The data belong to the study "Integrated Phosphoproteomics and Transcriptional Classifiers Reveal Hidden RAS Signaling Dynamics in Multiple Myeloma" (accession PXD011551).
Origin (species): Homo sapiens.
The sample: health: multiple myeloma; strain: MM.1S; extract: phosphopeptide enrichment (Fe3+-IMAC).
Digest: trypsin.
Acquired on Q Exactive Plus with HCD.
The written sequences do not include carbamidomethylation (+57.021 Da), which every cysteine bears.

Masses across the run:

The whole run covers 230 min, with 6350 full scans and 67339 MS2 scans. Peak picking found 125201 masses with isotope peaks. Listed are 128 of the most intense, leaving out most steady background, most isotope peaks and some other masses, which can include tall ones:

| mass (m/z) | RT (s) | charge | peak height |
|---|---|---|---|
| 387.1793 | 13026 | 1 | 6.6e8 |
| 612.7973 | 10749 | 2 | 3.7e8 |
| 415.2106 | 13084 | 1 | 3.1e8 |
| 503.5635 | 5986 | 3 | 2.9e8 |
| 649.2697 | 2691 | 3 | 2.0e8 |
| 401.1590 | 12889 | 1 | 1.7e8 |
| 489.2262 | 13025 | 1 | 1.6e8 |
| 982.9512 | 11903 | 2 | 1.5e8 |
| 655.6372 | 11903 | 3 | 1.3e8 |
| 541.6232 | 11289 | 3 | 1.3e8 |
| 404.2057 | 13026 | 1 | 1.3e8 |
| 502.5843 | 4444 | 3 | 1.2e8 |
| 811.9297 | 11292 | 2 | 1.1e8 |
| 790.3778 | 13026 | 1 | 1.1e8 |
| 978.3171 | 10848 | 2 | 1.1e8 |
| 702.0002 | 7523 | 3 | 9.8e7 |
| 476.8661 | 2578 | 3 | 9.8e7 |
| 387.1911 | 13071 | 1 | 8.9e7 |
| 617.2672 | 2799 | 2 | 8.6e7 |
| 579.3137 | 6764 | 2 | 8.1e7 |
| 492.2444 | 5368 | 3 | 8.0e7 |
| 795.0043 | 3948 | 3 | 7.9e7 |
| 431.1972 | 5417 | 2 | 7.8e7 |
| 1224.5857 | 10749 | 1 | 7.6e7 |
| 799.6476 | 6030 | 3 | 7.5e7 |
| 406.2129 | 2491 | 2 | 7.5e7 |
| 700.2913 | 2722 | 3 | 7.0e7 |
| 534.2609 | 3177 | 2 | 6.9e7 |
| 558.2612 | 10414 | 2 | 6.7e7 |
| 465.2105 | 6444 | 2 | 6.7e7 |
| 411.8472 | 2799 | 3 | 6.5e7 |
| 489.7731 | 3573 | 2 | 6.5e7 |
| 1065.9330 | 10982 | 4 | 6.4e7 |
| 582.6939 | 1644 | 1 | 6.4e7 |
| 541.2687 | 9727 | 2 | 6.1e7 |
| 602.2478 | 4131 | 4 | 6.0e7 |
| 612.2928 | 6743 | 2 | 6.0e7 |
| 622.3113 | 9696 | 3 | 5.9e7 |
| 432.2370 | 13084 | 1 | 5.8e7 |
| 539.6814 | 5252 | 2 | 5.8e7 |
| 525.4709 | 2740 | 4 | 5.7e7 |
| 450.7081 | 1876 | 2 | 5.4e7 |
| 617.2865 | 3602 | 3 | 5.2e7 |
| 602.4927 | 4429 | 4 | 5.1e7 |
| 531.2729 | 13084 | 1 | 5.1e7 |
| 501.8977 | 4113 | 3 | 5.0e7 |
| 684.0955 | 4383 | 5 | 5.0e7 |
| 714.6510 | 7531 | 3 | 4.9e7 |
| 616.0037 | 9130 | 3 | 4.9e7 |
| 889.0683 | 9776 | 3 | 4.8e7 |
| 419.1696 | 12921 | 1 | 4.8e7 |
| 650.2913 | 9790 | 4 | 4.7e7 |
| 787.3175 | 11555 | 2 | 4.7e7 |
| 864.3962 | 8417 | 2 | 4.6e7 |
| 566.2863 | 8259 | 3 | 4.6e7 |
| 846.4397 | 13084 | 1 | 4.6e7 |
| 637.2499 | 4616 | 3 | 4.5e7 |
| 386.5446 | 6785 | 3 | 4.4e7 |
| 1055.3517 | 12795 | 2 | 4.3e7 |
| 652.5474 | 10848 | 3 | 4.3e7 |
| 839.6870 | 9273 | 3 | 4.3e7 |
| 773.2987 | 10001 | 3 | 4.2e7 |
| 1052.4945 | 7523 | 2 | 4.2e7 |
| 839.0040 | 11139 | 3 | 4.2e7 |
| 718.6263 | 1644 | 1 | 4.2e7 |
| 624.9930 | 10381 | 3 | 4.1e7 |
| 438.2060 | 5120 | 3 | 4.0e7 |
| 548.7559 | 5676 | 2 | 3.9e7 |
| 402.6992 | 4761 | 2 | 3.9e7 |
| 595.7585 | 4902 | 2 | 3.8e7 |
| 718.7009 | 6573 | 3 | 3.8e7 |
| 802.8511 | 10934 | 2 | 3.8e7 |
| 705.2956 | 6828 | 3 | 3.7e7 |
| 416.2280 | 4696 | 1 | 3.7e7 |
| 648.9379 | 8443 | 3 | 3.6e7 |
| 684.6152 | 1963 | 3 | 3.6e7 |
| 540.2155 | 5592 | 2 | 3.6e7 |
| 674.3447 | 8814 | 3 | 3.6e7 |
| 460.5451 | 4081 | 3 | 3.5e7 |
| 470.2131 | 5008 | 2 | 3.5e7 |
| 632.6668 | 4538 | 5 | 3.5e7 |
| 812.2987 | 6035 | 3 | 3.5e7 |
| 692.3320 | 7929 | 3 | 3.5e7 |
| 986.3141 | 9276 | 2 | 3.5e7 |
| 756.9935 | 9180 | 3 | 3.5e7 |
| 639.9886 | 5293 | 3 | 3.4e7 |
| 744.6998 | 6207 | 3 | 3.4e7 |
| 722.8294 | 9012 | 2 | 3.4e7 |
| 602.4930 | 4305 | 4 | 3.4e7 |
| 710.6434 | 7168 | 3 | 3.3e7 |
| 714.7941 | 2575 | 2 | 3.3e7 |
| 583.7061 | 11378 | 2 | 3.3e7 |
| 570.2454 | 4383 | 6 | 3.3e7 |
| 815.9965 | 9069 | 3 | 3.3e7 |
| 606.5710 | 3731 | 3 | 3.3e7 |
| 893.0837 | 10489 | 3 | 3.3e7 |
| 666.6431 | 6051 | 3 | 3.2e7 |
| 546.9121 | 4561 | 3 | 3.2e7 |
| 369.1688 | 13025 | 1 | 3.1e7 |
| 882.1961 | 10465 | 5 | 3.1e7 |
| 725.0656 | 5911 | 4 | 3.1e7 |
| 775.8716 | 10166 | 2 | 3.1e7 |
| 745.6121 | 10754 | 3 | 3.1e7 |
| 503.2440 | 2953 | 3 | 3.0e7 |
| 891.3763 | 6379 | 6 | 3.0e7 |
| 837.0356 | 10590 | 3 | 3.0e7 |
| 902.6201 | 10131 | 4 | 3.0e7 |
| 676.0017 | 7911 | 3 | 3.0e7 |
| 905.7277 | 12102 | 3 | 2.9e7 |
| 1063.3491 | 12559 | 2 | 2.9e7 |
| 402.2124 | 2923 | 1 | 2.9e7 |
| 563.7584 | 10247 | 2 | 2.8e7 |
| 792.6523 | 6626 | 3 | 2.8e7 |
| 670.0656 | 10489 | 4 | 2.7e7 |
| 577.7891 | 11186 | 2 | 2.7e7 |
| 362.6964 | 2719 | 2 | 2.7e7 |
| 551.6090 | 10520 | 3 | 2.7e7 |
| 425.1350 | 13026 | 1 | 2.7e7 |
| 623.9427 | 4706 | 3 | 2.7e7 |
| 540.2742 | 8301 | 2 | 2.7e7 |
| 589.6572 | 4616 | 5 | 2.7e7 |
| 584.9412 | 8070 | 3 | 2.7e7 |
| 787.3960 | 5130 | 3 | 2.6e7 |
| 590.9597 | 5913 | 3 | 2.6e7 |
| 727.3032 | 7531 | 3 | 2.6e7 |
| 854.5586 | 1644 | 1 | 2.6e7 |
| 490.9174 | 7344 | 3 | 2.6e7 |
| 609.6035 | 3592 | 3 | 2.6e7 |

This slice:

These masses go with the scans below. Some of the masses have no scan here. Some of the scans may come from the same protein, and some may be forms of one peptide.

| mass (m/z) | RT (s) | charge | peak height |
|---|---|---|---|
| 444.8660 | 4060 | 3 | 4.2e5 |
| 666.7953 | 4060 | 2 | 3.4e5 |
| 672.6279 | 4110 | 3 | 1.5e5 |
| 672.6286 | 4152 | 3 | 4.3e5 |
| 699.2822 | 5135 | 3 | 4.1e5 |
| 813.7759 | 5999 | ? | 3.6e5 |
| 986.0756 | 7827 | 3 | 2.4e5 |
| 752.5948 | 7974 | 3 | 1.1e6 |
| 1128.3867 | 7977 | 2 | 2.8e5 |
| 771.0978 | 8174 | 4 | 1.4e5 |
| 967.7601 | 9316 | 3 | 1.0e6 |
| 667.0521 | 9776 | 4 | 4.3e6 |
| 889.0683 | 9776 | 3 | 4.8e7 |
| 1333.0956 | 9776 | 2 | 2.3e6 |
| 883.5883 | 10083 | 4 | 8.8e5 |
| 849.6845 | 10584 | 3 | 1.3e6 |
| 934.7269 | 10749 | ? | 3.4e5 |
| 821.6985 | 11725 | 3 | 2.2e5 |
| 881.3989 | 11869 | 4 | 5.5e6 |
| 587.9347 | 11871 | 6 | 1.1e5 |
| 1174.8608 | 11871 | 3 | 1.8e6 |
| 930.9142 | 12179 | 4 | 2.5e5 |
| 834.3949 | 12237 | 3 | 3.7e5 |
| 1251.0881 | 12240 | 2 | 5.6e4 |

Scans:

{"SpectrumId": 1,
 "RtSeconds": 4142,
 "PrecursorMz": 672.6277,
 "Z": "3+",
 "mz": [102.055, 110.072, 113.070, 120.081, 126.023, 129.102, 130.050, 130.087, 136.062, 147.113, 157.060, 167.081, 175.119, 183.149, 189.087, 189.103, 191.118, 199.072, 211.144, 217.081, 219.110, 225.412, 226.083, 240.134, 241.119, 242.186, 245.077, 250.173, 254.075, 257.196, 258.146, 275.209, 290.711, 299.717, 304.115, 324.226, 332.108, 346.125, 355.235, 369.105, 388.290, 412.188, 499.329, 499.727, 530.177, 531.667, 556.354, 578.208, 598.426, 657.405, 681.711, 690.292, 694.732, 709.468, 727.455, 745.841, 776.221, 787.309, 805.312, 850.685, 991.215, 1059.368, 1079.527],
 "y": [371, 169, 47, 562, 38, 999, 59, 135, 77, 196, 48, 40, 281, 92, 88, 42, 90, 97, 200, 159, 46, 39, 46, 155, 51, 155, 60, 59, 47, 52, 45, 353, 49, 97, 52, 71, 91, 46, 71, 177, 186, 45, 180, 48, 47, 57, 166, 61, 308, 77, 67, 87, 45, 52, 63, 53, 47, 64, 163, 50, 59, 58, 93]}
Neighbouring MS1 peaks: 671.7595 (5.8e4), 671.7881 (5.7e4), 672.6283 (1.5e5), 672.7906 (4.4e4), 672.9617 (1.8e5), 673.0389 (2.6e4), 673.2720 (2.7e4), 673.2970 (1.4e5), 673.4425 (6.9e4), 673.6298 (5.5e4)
Candidates:
1. KESESEDS(ph)SDDEPLIKK (confidence 50%)
2. KESESEDSS(ph)DDEPLIKK (confidence 45%)
Too few site-determining ions to place the modification firmly.
Protein: Protein DEK (DEK, P35659)
Peak identities for the first candidate: 102.055 imm. E, 129.102 y1-H2O+, 130.087 y1-NH3+, 147.113 y1+, 240.134 b2-H2O+, 241.119 b2-NH3+, 257.196 y2-H2O+, 258.146 b2+, 275.209 y2+, 299.717 y5++, 304.115 int SES, 324.226 int PLI, 332.108 int SED, 346.125 int ESE, 355.235 y6-H2O++, 388.290 y3+, 530.177 b9++, 598.426 y5+, 690.292 b6+, 787.309 b7-H2O+, 805.312 b7+

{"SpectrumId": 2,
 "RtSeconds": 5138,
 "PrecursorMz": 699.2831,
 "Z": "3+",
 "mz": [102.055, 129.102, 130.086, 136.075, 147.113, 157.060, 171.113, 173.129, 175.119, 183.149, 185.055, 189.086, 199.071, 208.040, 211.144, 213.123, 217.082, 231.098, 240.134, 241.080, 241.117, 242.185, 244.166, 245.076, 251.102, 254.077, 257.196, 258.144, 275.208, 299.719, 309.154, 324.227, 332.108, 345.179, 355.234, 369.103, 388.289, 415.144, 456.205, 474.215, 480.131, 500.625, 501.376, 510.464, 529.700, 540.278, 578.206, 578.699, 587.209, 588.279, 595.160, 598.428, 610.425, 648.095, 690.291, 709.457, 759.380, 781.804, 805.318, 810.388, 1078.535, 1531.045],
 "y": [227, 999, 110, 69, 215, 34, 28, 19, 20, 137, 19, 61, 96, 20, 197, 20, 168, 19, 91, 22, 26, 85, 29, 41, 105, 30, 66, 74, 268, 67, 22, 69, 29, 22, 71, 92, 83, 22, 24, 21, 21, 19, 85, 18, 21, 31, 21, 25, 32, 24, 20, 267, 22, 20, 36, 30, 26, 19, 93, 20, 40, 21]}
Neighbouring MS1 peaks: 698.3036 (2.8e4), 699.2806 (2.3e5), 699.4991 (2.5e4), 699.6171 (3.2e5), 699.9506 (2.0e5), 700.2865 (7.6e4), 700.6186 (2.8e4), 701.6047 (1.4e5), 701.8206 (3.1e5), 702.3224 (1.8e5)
Candidates:
1. KESESEDS(ph)S(ph)DDEPLIKK (confidence 98%)
Protein: Protein DEK (DEK, P35659)
Peak identities: 102.055 imm. E, 129.102 y1-H2O+, 130.086 y1-NH3+, 147.113 y1+, 240.134 b2-H2O+, 241.117 b2-NH3+, 257.196 y2-H2O+, 258.144 b2+, 275.208 y2+, 299.719 y5++, 324.227 int PLI, 332.108 int SED, 345.179 b3+, 355.234 y6-H2O++, 388.289 y3+, 456.205 b4-H2O+, 474.215 b4+, 501.376 y4+, 598.428 y5+, 690.291 b6+, 709.457 y6-H2O+, 805.318 b7+

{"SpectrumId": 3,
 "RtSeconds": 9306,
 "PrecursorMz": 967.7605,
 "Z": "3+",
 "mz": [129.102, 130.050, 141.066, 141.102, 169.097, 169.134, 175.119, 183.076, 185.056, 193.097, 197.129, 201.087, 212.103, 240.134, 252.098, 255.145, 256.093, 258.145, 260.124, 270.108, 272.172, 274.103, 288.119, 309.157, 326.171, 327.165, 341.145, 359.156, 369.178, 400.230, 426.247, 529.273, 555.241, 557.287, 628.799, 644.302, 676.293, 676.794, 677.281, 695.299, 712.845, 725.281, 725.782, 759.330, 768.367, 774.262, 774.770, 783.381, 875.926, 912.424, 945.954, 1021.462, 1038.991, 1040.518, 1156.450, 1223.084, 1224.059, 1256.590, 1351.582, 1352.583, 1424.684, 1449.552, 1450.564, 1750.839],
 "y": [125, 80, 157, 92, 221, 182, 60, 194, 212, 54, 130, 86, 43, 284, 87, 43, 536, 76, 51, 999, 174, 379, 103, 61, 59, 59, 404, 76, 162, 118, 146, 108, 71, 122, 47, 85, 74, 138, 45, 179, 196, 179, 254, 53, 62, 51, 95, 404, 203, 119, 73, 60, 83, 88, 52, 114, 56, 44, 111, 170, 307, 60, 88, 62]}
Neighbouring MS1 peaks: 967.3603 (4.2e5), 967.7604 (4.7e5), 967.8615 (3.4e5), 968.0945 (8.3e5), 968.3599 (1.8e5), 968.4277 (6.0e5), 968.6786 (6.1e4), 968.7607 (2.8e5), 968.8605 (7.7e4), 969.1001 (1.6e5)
Candidates:
1. (ac)-SASAPAAEGEGT(ph)PTQPASEKEPEMPGPR (confidence 99%)
Protein: Protein DEK (DEK, P35659)
Peak identities: 130.050 b1+, 141.102 int AP-CO, 169.097 int AP, 175.119 y1+, 183.076 b2-H2O+, 201.087 b2+, 240.134 int APA, 255.145 y2-NH3+, 258.145 int EK, 260.124 a3+, 270.108 b3-H2O+, 272.172 y2+, 288.119 b3+, 309.157 int PTQ-H2O, 327.165 int PTQ, 341.145 b4-H2O+, 359.156 b4+, 369.178 int PAAE, 426.247 y4+, 555.241 int PAAEGE, 557.287 y5+, 628.799 y11++, 712.845 y13++, 768.367 y14-NH3++, 783.381 y7+, 875.926 y16++, 912.424 y8+, 945.954 y18-H3PO4++, 1038.991 y20-H3PO4++, 1040.518 y9+, 1256.590 y11+, 1424.684 y13+, 1750.839 y16+

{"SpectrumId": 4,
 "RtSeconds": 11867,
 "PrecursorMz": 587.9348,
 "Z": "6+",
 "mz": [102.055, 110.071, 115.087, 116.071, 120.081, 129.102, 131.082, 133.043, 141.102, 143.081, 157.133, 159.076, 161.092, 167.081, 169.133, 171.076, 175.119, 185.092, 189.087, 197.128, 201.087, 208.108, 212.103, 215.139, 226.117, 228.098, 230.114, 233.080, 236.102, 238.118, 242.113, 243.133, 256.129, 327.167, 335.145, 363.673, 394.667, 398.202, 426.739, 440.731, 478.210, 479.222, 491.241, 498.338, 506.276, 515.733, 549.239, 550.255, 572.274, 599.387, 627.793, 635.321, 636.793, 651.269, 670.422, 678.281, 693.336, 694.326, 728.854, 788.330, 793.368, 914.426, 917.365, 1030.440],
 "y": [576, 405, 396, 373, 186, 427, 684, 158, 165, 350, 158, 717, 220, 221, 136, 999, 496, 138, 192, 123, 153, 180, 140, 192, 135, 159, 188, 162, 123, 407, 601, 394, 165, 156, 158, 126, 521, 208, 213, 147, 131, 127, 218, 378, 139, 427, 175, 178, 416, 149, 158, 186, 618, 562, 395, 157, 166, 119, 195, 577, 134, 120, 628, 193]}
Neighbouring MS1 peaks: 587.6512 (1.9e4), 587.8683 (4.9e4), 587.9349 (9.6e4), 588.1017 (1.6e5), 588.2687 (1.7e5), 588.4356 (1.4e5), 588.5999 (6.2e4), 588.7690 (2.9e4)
Candidates:
1. STAPSAAAS(ph)ASASAAASSPAGGGAEALELLEHCGVCR (confidence 20%)
2. STAPSAAASASASAAASS(ph)PAGGGAEALELLEHCGVCR (confidence 20%)
3. STAPS(ph)AAASASASAAASSPAGGGAEALELLEHCGVCR (confidence 15%)
4. S(ph)TAPSAAASASASAAASSPAGGGAEALELLEHCGVCR (confidence 10%)
Too few site-determining ions to place the modification firmly.
Protein: Transcription intermediary factor 1-beta (TRIM28, Q13263), if the peptide is right
Peak identities for the first candidate: 102.055 imm. E, 110.071 imm. H, 115.087 int AA-CO, 131.082 int SA-CO, 133.043 imm. C(cam), 143.081 int AA, 159.076 int SA, 161.092 a2+, 167.081 int PS-H2O, 171.076 b2-H2O+, 175.119 y1+, 185.092 int PS, 189.087 b2+, 201.087 int AE, 212.103 int SAA-H2O, 215.139 int LE-CO, 226.117 int PAG, 230.114 int SAA, 238.118 int APS-H2O, 242.113 b3-H2O+, 243.133 int LE, 256.129 int APS, 327.167 int APSA, 335.145 y2+, 394.667 y6++, 398.202 int PSAAA, 491.241 y4+, 515.733 y8++, 572.274 y9++, 627.793 y10-H2O++, 636.793 y10++, 651.269 y5+, 693.336 y11++, 728.854 y12++, 788.330 y6+, 793.368 y13++, 914.426 y17++, 917.365 y7+, 1030.440 y8+

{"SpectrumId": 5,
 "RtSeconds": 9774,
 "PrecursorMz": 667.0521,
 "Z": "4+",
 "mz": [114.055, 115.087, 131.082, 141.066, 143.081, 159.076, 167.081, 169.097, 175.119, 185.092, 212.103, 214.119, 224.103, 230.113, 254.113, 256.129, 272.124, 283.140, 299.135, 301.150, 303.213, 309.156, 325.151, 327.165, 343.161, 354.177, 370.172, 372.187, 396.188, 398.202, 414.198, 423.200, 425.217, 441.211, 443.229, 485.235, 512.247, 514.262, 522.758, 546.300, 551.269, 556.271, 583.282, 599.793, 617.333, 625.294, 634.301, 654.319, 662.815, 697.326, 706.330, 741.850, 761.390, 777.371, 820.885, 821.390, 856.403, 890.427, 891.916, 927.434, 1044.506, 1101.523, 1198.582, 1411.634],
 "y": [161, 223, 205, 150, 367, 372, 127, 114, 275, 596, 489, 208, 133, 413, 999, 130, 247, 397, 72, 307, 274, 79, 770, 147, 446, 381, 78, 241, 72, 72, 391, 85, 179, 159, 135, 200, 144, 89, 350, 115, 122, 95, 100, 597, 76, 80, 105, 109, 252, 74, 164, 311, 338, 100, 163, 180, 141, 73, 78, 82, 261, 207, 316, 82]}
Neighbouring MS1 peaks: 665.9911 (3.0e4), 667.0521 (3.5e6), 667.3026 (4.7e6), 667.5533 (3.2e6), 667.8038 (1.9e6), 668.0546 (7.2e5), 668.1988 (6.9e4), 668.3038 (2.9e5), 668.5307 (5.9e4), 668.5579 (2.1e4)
Candidates:
1. (ac)-AASAAAASAAAASAASGS(ph)PGPGEGSAGGEKR (confidence 98%)
Protein: Transcription intermediary factor 1-beta (TRIM28, Q13263)
Peak identities: 114.055 b1+, 115.087 int AA-CO, 131.082 int AS-CO, 141.066 int AS-H2O, 143.081 int AA, 159.076 int AS, 167.081 b2-H2O+, 175.119 y1+, 185.092 b2+, 212.103 int GPG, 214.119 int AAA, 230.113 int ASA, 254.113 b3-H2O+, 272.124 b3+, 301.150 int ASAA, 303.213 y2+, 309.156 int PGPG, 325.151 b4-H2O+, 343.161 b4+, 372.187 int GGEK, 396.188 b5-H2O+, 414.198 b5+, 485.235 b6+, 522.758 y11++, 546.300 y5+, 551.269 y12++, 556.271 b7+, 599.793 y13++, 617.333 y6+, 625.294 b8-H2O+, 634.301 y14-H3PO4++, 662.815 y15-H3PO4++, 706.330 y16-H3PO4++, 741.850 y17-H3PO4++, 761.390 y8+, 777.371 y18-H3PO4++, 820.885 y19-H3PO4++, 821.390 y19-H3PO4++ M+1, 890.427 y9+, 891.916 y21-H3PO4++, 927.434 y22-H3PO4++, 1044.506 y11+, 1101.523 y12+, 1198.582 y13+

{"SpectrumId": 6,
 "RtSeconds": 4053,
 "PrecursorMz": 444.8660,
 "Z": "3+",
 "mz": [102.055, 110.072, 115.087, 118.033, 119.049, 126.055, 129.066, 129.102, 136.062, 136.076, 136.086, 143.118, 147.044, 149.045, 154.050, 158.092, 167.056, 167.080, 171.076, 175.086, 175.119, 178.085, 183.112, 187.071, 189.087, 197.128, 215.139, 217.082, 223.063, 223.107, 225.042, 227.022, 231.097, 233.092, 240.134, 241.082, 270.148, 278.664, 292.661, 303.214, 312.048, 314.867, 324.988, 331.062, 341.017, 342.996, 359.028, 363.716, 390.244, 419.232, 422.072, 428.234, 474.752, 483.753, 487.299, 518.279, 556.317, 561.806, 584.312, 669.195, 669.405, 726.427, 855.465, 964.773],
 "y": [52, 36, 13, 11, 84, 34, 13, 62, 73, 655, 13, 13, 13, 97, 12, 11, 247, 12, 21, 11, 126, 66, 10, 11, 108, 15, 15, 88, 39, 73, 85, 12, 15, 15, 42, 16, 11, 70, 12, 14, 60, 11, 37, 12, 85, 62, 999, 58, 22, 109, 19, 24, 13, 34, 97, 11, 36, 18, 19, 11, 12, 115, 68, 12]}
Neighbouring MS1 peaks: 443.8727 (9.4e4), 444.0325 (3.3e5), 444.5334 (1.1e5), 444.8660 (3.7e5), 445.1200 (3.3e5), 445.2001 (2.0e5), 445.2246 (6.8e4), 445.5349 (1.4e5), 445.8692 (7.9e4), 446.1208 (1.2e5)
Candidates:
1. YSEEGLS(ph)PSKR (confidence 99%)
Protein: Bromodomain adjacent to zinc finger domain protein 2A (BAZ2A, Q9UIF9)
Peak identities: 102.055 imm. E, 136.076 imm. Y, 158.092 y1-NH3+, 175.119 y1+, 223.107 a2+, 233.092 b2-H2O+, 278.664 y5-H3PO4++, 303.214 y2+, 363.716 y7-H3PO4++, 390.244 y3+, 428.234 y8-H3PO4++, 487.299 y4+, 556.317 y5-H3PO4+, 669.405 y6-H3PO4+, 726.427 y7-H3PO4+, 855.465 y8-H3PO4+

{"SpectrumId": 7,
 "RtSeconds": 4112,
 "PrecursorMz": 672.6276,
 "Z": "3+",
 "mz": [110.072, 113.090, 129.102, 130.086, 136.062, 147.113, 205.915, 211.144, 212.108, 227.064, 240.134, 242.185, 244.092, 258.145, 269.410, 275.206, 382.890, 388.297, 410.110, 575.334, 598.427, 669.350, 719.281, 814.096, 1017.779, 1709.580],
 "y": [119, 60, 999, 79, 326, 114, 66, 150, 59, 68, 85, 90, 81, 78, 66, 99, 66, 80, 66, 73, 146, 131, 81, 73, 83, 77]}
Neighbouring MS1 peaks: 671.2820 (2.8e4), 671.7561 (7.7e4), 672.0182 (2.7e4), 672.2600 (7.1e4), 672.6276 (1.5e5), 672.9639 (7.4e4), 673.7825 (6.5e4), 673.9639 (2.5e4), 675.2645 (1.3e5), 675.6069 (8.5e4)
Candidates:
1. KES(ph)ESEDSSDDEPLIKK (confidence 25%)
2. KESESEDSS(ph)DDEPLIKK (confidence 25%)
3. KESESEDS(ph)SDDEPLIKK (confidence 20%)
4. KESES(ph)EDSSDDEPLIKK (confidence 20%)
Too few site-determining ions to place the modification firmly.
Protein: Protein DEK (DEK, P35659)
Peak identities for the first candidate: 129.102 y1-H2O+, 130.086 y1-NH3+, 147.113 y1+, 240.134 b2-H2O+, 258.145 b2+, 275.206 y2+, 388.297 y3+, 598.427 y5+

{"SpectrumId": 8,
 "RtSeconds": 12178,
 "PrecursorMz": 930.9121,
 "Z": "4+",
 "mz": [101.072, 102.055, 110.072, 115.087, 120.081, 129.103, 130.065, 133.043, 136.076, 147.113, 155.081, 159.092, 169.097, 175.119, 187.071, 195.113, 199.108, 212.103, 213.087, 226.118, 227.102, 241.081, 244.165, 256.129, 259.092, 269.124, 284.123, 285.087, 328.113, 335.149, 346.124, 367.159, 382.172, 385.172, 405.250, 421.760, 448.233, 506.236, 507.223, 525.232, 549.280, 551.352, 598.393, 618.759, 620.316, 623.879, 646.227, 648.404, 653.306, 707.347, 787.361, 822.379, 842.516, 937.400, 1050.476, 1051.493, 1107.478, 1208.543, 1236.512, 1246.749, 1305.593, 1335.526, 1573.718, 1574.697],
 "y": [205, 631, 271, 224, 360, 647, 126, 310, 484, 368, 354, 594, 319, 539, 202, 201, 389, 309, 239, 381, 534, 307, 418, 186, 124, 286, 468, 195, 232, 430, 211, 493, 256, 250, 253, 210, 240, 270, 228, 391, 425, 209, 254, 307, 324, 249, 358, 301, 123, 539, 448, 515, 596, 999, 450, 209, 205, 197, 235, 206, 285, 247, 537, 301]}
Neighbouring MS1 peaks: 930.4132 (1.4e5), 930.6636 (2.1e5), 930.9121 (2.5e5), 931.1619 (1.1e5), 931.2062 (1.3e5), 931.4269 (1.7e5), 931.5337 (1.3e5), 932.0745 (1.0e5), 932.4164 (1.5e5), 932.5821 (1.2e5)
Candidates:
1. LAS(ph)PS(ph)GSTSSGLEVVAPEGTSAPGGGPGTLDDSATICR picked at isotope +2 (confidence 15%)
2. LAS(ph)PSGS(ph)TSSGLEVVAPEGTSAPGGGPGTLDDSATICR picked at isotope +2 (confidence 10%)
3. LAS(ph)PSGSTS(ph)SGLEVVAPEGTSAPGGGPGTLDDSATICR picked at isotope +2 (confidence 10%)
4. LAS(ph)PSGSTSS(ph)GLEVVAPEGTSAPGGGPGTLDDSATICR picked at isotope +2 (confidence 10%)
Too few site-determining ions to place the modification firmly.
Protein: Transcription intermediary factor 1-beta (TRIM28, Q13263), if the peptide is right
Peak identities for the first candidate: 102.055 imm. E, 133.043 imm. C(cam), 175.119 y1+, 212.103 int PGG, 226.118 int APG, 256.129 int SAP, 269.124 int PGGG, 284.123 int PEG, 335.149 y2+, 385.172 int PEGT, 448.233 y3+, 549.280 y4+, 620.316 y5+, 653.306 y12++, 707.347 y6+, 787.361 y16++, 822.379 y7+, 937.400 y8+, 1050.476 y9+, 1107.478 b12-H3PO4+, 1208.543 y11+, 1236.512 b13-H3PO4+, 1305.593 y12+, 1573.718 y16+

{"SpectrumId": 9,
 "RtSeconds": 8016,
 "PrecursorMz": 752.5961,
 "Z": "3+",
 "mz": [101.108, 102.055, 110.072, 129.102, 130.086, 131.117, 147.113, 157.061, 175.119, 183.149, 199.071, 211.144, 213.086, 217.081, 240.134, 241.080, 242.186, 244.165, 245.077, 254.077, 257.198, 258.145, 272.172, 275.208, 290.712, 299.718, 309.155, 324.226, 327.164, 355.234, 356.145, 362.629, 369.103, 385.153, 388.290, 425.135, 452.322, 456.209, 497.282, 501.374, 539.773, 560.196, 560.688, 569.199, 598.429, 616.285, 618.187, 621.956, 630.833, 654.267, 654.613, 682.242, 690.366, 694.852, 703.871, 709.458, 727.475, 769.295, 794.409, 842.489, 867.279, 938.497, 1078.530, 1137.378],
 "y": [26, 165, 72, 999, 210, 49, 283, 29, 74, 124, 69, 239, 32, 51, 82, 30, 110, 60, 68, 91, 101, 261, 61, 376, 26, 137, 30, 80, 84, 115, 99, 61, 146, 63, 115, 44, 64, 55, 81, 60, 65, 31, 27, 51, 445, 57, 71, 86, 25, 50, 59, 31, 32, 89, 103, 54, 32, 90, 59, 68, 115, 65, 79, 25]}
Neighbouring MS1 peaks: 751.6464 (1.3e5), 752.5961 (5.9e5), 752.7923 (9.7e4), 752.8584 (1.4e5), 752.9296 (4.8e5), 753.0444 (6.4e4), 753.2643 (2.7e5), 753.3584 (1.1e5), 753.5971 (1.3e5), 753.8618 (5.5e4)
Compared with scan 2, this peptide measures about 159.94 Da heavier. Shared peaks include scan 2's b2+, y1+, y2+, y3+, y4+, y5+ and y5++.
Candidates:
1. KES(ph)ES(ph)EDS(ph)S(ph)DDEPLIKK (confidence 98%)
Protein: Protein DEK (DEK, P35659)
Peak identities: 101.108 a1+, 102.055 imm. E, 129.102 y1-H2O+, 130.086 y1-NH3+, 147.113 y1+, 240.134 b2-H2O+, 257.198 y2-H2O+, 258.145 b2+, 275.208 y2+, 299.718 y5++, 324.226 int PLI, 327.164 b3-H3PO4+, 355.234 y6-H2O++, 388.290 y3+, 452.322 int PLIK, 456.209 b4-H3PO4+, 501.374 y4+, 598.429 y5+, 709.458 y6-H2O+, 727.475 y6+, 842.489 y7+, 867.279 b7-H3PO4+

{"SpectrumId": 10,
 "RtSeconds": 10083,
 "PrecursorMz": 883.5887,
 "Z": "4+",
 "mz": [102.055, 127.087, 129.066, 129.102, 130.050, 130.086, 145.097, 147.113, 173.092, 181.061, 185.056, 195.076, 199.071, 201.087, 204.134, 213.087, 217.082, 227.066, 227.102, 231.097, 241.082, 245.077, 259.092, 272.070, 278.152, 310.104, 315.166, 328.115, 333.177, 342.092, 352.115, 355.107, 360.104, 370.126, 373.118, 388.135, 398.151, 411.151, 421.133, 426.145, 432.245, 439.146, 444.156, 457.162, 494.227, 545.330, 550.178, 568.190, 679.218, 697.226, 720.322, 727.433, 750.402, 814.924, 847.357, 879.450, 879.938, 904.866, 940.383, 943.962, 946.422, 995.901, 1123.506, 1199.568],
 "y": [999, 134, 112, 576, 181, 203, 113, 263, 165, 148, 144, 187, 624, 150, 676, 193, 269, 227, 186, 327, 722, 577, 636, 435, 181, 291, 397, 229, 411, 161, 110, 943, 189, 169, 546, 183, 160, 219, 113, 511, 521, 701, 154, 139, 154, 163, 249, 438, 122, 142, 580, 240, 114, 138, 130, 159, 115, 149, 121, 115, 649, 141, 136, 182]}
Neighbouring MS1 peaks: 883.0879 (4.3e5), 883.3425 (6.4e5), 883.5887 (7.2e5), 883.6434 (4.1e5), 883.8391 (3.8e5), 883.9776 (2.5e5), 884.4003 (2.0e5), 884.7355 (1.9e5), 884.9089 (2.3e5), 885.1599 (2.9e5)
Candidates:
1. EES(ph)EEEEDEDDEEEEEEEKEKS(ph)LIVEGK picked at isotope +2 (confidence 99%)
Protein: Protein DEK (DEK, P35659)
Peak identities: 102.055 a1+, 129.102 y1-H2O+, 130.086 y1-NH3+, 147.113 y1+, 204.134 y2+, 231.097 a2+, 241.082 b2-H2O+, 259.092 b2+, 315.166 y3-H2O+, 328.115 b3-H3PO4+, 333.177 y3+, 342.092 int DED-H2O, 360.104 int DED, 370.126 int EEE-H2O, 388.135 int EEE, 432.245 y4+, 545.330 y5+, 727.433 y7-H3PO4+, 750.402 y13-H3PO4++, 814.924 y14-H3PO4++, 879.450 y15-H3PO4++, 943.962 y16-H3PO4++, 1123.506 y19-H3PO4++

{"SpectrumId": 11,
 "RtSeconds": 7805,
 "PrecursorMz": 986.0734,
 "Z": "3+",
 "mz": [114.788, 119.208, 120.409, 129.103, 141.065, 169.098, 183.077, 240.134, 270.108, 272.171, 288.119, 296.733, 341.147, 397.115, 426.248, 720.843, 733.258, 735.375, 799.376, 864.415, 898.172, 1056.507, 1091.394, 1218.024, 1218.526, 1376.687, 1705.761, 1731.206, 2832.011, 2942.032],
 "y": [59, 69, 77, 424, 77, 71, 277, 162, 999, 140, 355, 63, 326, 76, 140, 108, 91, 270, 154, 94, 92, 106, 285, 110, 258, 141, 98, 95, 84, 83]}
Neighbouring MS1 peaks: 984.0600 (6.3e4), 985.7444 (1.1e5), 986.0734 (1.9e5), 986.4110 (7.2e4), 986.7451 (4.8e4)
Candidates:
1. S(ph)ASAPAAEGEGT(ph)PTQPASEKEPEM(ox)PGPR picked at isotope +1 (confidence 50%)
2. S(ph)ASAPAAEGEGTPT(ph)QPASEKEPEM(ox)PGPR picked at isotope +1 (confidence 10%)
3. S(ph)ASAPAAEGEGT(ph)PTQ(deam)PASEKEPEM(ox)PGPR (confidence 10%)
4. SAS(ph)APAAEGEGT(ph)PTQPASEKEPEM(ox)PGPR picked at isotope +1 (confidence 10%)
Protein: Protein DEK (DEK, P35659), if the peptide is right
Peak identities for the first candidate: 141.065 b2-H3PO4+, 240.134 int APA, 270.108 int ASE-H2O, 272.171 y2+, 288.119 int ASE, 397.115 b4+, 426.248 y4+, 720.843 y13++, 735.375 y7-CH4SO+, 799.376 y7+, 864.415 y8-CH4SO+, 1056.507 y9+, 1091.394 b12-H3PO4+, 1376.687 y13-CH4SO+

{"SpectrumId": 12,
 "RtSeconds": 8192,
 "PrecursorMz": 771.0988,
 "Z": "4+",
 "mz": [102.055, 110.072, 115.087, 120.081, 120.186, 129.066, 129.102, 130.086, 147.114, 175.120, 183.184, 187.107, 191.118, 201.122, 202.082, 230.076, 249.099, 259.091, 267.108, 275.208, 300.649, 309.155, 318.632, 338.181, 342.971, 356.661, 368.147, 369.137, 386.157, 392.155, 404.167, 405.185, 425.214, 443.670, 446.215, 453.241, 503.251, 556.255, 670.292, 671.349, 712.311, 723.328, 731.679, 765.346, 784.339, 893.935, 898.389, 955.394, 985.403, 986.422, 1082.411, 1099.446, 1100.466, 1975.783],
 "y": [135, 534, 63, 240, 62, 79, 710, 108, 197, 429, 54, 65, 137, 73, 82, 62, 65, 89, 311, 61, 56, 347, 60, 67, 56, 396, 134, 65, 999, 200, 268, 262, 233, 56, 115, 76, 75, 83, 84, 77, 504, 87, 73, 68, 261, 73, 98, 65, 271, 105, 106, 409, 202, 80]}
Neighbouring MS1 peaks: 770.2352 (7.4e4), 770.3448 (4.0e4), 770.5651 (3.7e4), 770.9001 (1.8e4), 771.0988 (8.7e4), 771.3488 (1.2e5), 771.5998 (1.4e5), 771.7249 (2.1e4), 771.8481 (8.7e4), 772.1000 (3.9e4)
Candidates:
1. HEHPPNPPVS(ph)PGKTVNDVNSNNNMSYR (confidence 90%)
2. HEHPPNPPVSPGKT(ph)VNDVNSNNNMSYR (confidence 10%)
Too few site-determining ions to place the modification firmly.
Protein: Activating transcription factor 7-interacting protein 1 (ATF7IP, Q6VMQ6)
Peak identities for the first candidate: 102.055 imm. E, 110.072 imm. H, 175.120 y1+, 201.122 int TV, 202.082 int NS, 230.076 int ND, 249.099 b2-H2O+, 267.108 b2+, 309.155 int PPN, 338.181 y2+, 356.661 b6++, 386.157 b3-H2O+, 404.167 b3+, 405.185 b7++, 425.214 y3+, 446.215 int HPPN, 503.251 b9++, 556.255 y4+, 670.292 y5+, 712.311 b6+, 784.339 y6+, 898.389 y7+, 985.403 y8+, 1082.411 y9-NH3+, 1099.446 y9+

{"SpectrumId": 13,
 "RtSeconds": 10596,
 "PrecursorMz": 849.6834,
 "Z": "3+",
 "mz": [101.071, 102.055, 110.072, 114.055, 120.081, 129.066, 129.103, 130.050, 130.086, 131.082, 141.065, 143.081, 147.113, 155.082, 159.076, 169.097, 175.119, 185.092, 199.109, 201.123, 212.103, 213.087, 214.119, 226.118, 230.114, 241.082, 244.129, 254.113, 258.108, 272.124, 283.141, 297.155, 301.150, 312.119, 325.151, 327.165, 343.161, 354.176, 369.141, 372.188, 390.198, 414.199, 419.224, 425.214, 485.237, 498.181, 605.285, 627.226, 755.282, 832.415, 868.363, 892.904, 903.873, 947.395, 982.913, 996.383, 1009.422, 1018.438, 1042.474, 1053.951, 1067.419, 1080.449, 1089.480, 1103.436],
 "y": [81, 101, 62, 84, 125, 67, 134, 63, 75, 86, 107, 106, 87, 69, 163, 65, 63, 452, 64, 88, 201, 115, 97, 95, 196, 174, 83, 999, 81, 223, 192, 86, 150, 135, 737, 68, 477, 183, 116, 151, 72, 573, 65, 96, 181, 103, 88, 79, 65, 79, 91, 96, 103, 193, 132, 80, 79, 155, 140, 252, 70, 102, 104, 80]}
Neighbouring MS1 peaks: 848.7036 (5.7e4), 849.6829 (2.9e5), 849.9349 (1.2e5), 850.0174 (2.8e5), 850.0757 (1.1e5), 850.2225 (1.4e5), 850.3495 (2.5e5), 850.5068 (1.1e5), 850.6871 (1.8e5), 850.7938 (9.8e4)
Candidates:
1. AASAAAAS(ph)AAAASAASGS(ph)PGPGEGSAGGEK (confidence 45%)
2. AASAAAASAAAASAAS(ph)GS(ph)PGPGEGSAGGEK (confidence 15%)
3. AASAAAAS(ph)AAAASAAS(ph)GSPGPGEGSAGGEK (confidence 10%)
4. AASAAAASAAAAS(ph)AASGS(ph)PGPGEGSAGGEK (confidence 10%)
Too few site-determining ions to place the modification firmly.
Protein: Transcription intermediary factor 1-beta (TRIM28, Q13263), if the peptide is right
Peak identities for the first candidate: 102.055 imm. E, 129.103 y1-H2O+, 130.086 y1-NH3+, 143.081 b2+, 147.113 y1+, 212.103 b3-H2O+, 230.114 b3+, 283.141 b4-H2O+, 301.150 b4+, 354.176 b5-H2O+, 372.188 b5+, 390.198 y4+, 425.214 b6-H2O+, 605.285 y7+, 947.395 b12-H2O+, 1042.474 y12+

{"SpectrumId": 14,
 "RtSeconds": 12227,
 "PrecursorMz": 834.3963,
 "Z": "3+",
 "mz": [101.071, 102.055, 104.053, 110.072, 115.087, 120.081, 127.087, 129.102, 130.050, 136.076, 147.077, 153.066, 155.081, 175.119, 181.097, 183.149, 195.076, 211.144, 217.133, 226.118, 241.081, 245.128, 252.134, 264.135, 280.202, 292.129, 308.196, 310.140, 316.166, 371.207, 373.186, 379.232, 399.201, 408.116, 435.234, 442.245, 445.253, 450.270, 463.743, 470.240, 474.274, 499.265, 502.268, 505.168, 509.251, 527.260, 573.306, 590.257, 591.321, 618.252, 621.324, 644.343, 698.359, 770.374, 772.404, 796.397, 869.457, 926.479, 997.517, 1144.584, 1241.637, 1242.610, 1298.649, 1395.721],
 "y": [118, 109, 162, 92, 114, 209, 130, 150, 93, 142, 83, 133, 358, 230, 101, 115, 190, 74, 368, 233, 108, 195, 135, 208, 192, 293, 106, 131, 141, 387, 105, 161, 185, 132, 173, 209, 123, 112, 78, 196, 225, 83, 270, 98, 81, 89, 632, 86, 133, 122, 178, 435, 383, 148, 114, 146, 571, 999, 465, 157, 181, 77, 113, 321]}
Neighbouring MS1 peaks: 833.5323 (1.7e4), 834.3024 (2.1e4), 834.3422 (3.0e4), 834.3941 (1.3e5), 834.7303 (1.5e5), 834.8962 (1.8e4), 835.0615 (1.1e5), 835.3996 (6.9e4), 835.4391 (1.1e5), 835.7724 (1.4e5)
Candidates:
1. (ac)-ST(ph)PPLAASGMAPGPFAGPQAQQAAR (confidence 95%)
Protein: Mediator of RNA polymerase II transcription subunit 30 (MED30, Q96HR3)
Peak identities: 101.071 imm. Q, 102.055 a1+, 104.053 imm. M, 120.081 imm. F, 127.087 int PG-CO, 130.050 b1+, 155.081 int PG, 175.119 y1+, 183.149 int PL-CO, 211.144 int PL, 217.133 int PF-CO, 226.118 int PQ, 245.128 int PF, 252.134 int PGP, 308.196 int PPL, 310.140 b3-H3PO4+, 316.166 int PFA, 373.186 int GPFA, 379.232 int PPLA, 399.201 int PGPF, 408.116 b3+, 435.234 y8++, 445.253 y4+, 450.270 int PPLAA, 463.743 y9++, 470.240 int PGPFA, 499.265 y10++, 505.168 b4+, 527.260 int PGPFAG, 573.306 y5+, 590.257 a5+, 618.252 b5+, 621.324 y12++, 644.343 y6+, 698.359 y14++, 772.404 y7+, 869.457 y8+, 926.479 y9+, 997.517 y10+, 1144.584 y11+, 1241.637 y12+, 1298.649 y13+, 1395.721 y14+

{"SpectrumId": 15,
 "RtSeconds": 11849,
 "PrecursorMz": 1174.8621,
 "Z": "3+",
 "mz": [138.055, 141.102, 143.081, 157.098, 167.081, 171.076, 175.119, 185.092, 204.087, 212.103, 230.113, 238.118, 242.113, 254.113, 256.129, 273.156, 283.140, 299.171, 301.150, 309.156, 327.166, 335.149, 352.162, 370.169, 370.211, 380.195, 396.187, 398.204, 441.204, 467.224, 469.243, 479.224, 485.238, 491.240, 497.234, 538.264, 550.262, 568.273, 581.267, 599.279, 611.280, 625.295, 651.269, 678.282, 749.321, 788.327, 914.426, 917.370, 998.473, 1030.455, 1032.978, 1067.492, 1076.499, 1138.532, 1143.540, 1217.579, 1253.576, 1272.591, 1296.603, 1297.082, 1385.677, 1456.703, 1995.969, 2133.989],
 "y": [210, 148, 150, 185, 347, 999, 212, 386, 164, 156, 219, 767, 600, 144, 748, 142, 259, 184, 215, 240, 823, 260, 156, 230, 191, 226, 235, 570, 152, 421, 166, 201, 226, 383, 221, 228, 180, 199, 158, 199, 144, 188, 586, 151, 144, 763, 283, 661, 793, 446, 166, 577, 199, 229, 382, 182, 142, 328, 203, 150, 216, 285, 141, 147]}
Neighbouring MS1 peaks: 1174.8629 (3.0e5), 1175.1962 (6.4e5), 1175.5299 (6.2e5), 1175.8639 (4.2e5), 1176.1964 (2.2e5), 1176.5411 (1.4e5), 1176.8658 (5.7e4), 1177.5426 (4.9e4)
Candidates:
1. STAPSAAASASASAAASS(ph)PAGGGAEALELLEHCGVCR (confidence 85%)
Protein: Transcription intermediary factor 1-beta (TRIM28, Q13263)
Peak identities: 143.081 int AA, 157.098 int GV, 167.081 int PS-H2O, 171.076 b2-H2O+, 175.119 y1+, 185.092 int PS, 212.103 int SAA-H2O, 230.113 int SAA, 238.118 int APS-H2O, 242.113 b3-H2O+, 256.129 int APS, 283.140 int PAGG, 301.150 int SAAA, 327.166 int APSA, 335.149 y2+, 380.195 int LEH, 398.204 int PSAAA, 485.238 int PSAAAS, 491.240 y4+, 497.234 b6-H2O+, 568.273 b7-H2O+, 651.269 y5+, 788.327 y6+, 914.426 y17++, 917.370 y7+, 998.473 y19++, 1030.455 y8+, 1032.978 y20-H3PO4++, 1076.499 y21-H3PO4++, 1143.540 y9+, 1272.591 y10+, 1385.677 y11+, 1456.703 y12+

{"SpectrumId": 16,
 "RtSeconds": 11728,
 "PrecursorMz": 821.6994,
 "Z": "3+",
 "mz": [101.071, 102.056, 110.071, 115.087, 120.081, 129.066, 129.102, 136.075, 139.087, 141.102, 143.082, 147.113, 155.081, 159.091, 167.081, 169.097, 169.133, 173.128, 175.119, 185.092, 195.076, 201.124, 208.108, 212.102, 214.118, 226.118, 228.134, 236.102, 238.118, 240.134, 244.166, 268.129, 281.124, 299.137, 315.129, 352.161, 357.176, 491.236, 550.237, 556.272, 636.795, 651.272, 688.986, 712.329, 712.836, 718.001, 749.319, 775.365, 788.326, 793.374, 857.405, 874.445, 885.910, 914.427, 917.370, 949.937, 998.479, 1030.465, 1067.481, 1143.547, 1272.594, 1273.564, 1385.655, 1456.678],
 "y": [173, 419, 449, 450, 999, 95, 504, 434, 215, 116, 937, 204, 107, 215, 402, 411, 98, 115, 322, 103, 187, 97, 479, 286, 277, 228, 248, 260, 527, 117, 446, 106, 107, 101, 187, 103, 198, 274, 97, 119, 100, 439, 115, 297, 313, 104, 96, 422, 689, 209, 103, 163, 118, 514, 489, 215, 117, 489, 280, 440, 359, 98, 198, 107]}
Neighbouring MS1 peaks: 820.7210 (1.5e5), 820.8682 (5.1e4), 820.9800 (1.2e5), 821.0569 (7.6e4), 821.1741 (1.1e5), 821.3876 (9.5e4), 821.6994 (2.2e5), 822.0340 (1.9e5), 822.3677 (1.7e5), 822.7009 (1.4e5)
Compared with scan 15, the neutral mass is about 1059.49 Da lighter. The peaks in common include that scan's y7+, y8+, y9+, y10+, y11+, y12+, y17++ and y19++.
Candidates:
1. AAASS(ph)PAGGGAEALELLEHCGVCR (confidence 80%)
2. AAAS(ph)SPAGGGAEALELLEHCGVCR (confidence 15%)
Too few site-determining ions to place the modification firmly.
Protein: Transcription intermediary factor 1-beta (TRIM28, Q13263)
Peak identities for the first candidate: 101.071 int AG-CO, 102.056 imm. E, 110.071 imm. H, 115.087 a2+, 129.066 int AG, 141.102 int PA-CO, 143.082 b2+, 169.097 int PA, 175.119 y1+, 214.118 b3+, 226.118 int PAG, 315.129 int GGAE, 491.236 y4+, 636.795 y10++, 651.272 y5+, 788.326 y6+, 793.374 y13++, 857.405 y15++, 885.910 y16++, 914.427 y17++, 917.370 y7+, 949.937 y18++, 998.479 y19++, 1030.465 y8+, 1143.547 y9+, 1272.594 y10+, 1385.655 y11+, 1456.678 y12+

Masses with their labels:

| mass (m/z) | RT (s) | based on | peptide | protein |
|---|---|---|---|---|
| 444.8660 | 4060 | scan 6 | YSEEGLS(ph)PSKR | BAZ2A |
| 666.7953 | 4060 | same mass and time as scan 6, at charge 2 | YSEEGLS(ph)PSKR | BAZ2A |
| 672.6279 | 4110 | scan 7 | KES(ph)ESEDSSDDEPLIKK (site uncertain) | DEK |
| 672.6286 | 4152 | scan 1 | KESESEDS(ph)SDDEPLIKK (site uncertain) | DEK |
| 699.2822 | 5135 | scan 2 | KESESEDS(ph)S(ph)DDEPLIKK | DEK |
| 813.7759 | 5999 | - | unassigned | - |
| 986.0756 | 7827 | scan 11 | S(ph)ASAPAAEGEGT(ph)PTQPASEKEPEM(ox)PGPR picked at isotope +1 (only a guess) | DEK, if the peptide is right |
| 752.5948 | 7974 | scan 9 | KES(ph)ES(ph)EDS(ph)S(ph)DDEPLIKK | DEK |
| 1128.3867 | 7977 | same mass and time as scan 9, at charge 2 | KES(ph)ES(ph)EDS(ph)S(ph)DDEPLIKK | DEK |
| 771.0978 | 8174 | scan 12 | HEHPPNPPVS(ph)PGKTVNDVNSNNNMSYR (site uncertain) | ATF7IP |
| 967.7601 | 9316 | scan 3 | (ac)-SASAPAAEGEGT(ph)PTQPASEKEPEMPGPR | DEK |
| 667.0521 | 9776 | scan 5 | (ac)-AASAAAASAAAASAASGS(ph)PGPGEGSAGGEKR | TRIM28 |
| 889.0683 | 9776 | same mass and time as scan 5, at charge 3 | (ac)-AASAAAASAAAASAASGS(ph)PGPGEGSAGGEKR | TRIM28 |
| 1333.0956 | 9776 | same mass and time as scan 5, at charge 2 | (ac)-AASAAAASAAAASAASGS(ph)PGPGEGSAGGEKR | TRIM28 |
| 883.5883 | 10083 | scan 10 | EES(ph)EEEEDEDDEEEEEEEKEKS(ph)LIVEGK picked at isotope +2 | DEK |
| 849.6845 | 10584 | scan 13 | AASAAAAS(ph)AAAASAASGS(ph)PGPGEGSAGGEK (only a guess) | TRIM28, if the peptide is right |
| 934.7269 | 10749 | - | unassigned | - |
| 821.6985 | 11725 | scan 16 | AAASS(ph)PAGGGAEALELLEHCGVCR (site uncertain) | TRIM28 |
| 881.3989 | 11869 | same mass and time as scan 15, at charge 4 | STAPSAAASASASAAASS(ph)PAGGGAEALELLEHCGVCR | TRIM28 |
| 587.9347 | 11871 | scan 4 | STAPSAAAS(ph)ASASAAASSPAGGGAEALELLEHCGVCR (only a guess) | TRIM28, if the peptide is right |
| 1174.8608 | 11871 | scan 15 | STAPSAAASASASAAASS(ph)PAGGGAEALELLEHCGVCR | TRIM28 |
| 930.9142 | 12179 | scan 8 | LAS(ph)PS(ph)GSTSSGLEVVAPEGTSAPGGGPGTLDDSATICR picked at isotope +2 (only a guess) | TRIM28, if the peptide is right |
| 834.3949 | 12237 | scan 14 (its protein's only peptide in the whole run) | (ac)-ST(ph)PPLAASGMAPGPFAGPQAQQAAR | MED30 (rests on one peptide) |
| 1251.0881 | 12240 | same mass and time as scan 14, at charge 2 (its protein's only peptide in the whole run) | (ac)-ST(ph)PPLAASGMAPGPFAGPQAQQAAR | MED30 (rests on one peptide) |

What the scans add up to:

- Scans 1, 2, 3, 7, 9 and 10: 3 peptides of Protein DEK (DEK, P35659). These scans cover residues 2-57 and 299-315 of its 375 residues. Scan 11 may belong here too.
- Scans 5, 15 and 16: 3 peptides of Transcription intermediary factor 1-beta (TRIM28, Q13263). These scans cover residues 2-69 of its 835 residues. Scans 4, 8 and 13 may belong here too.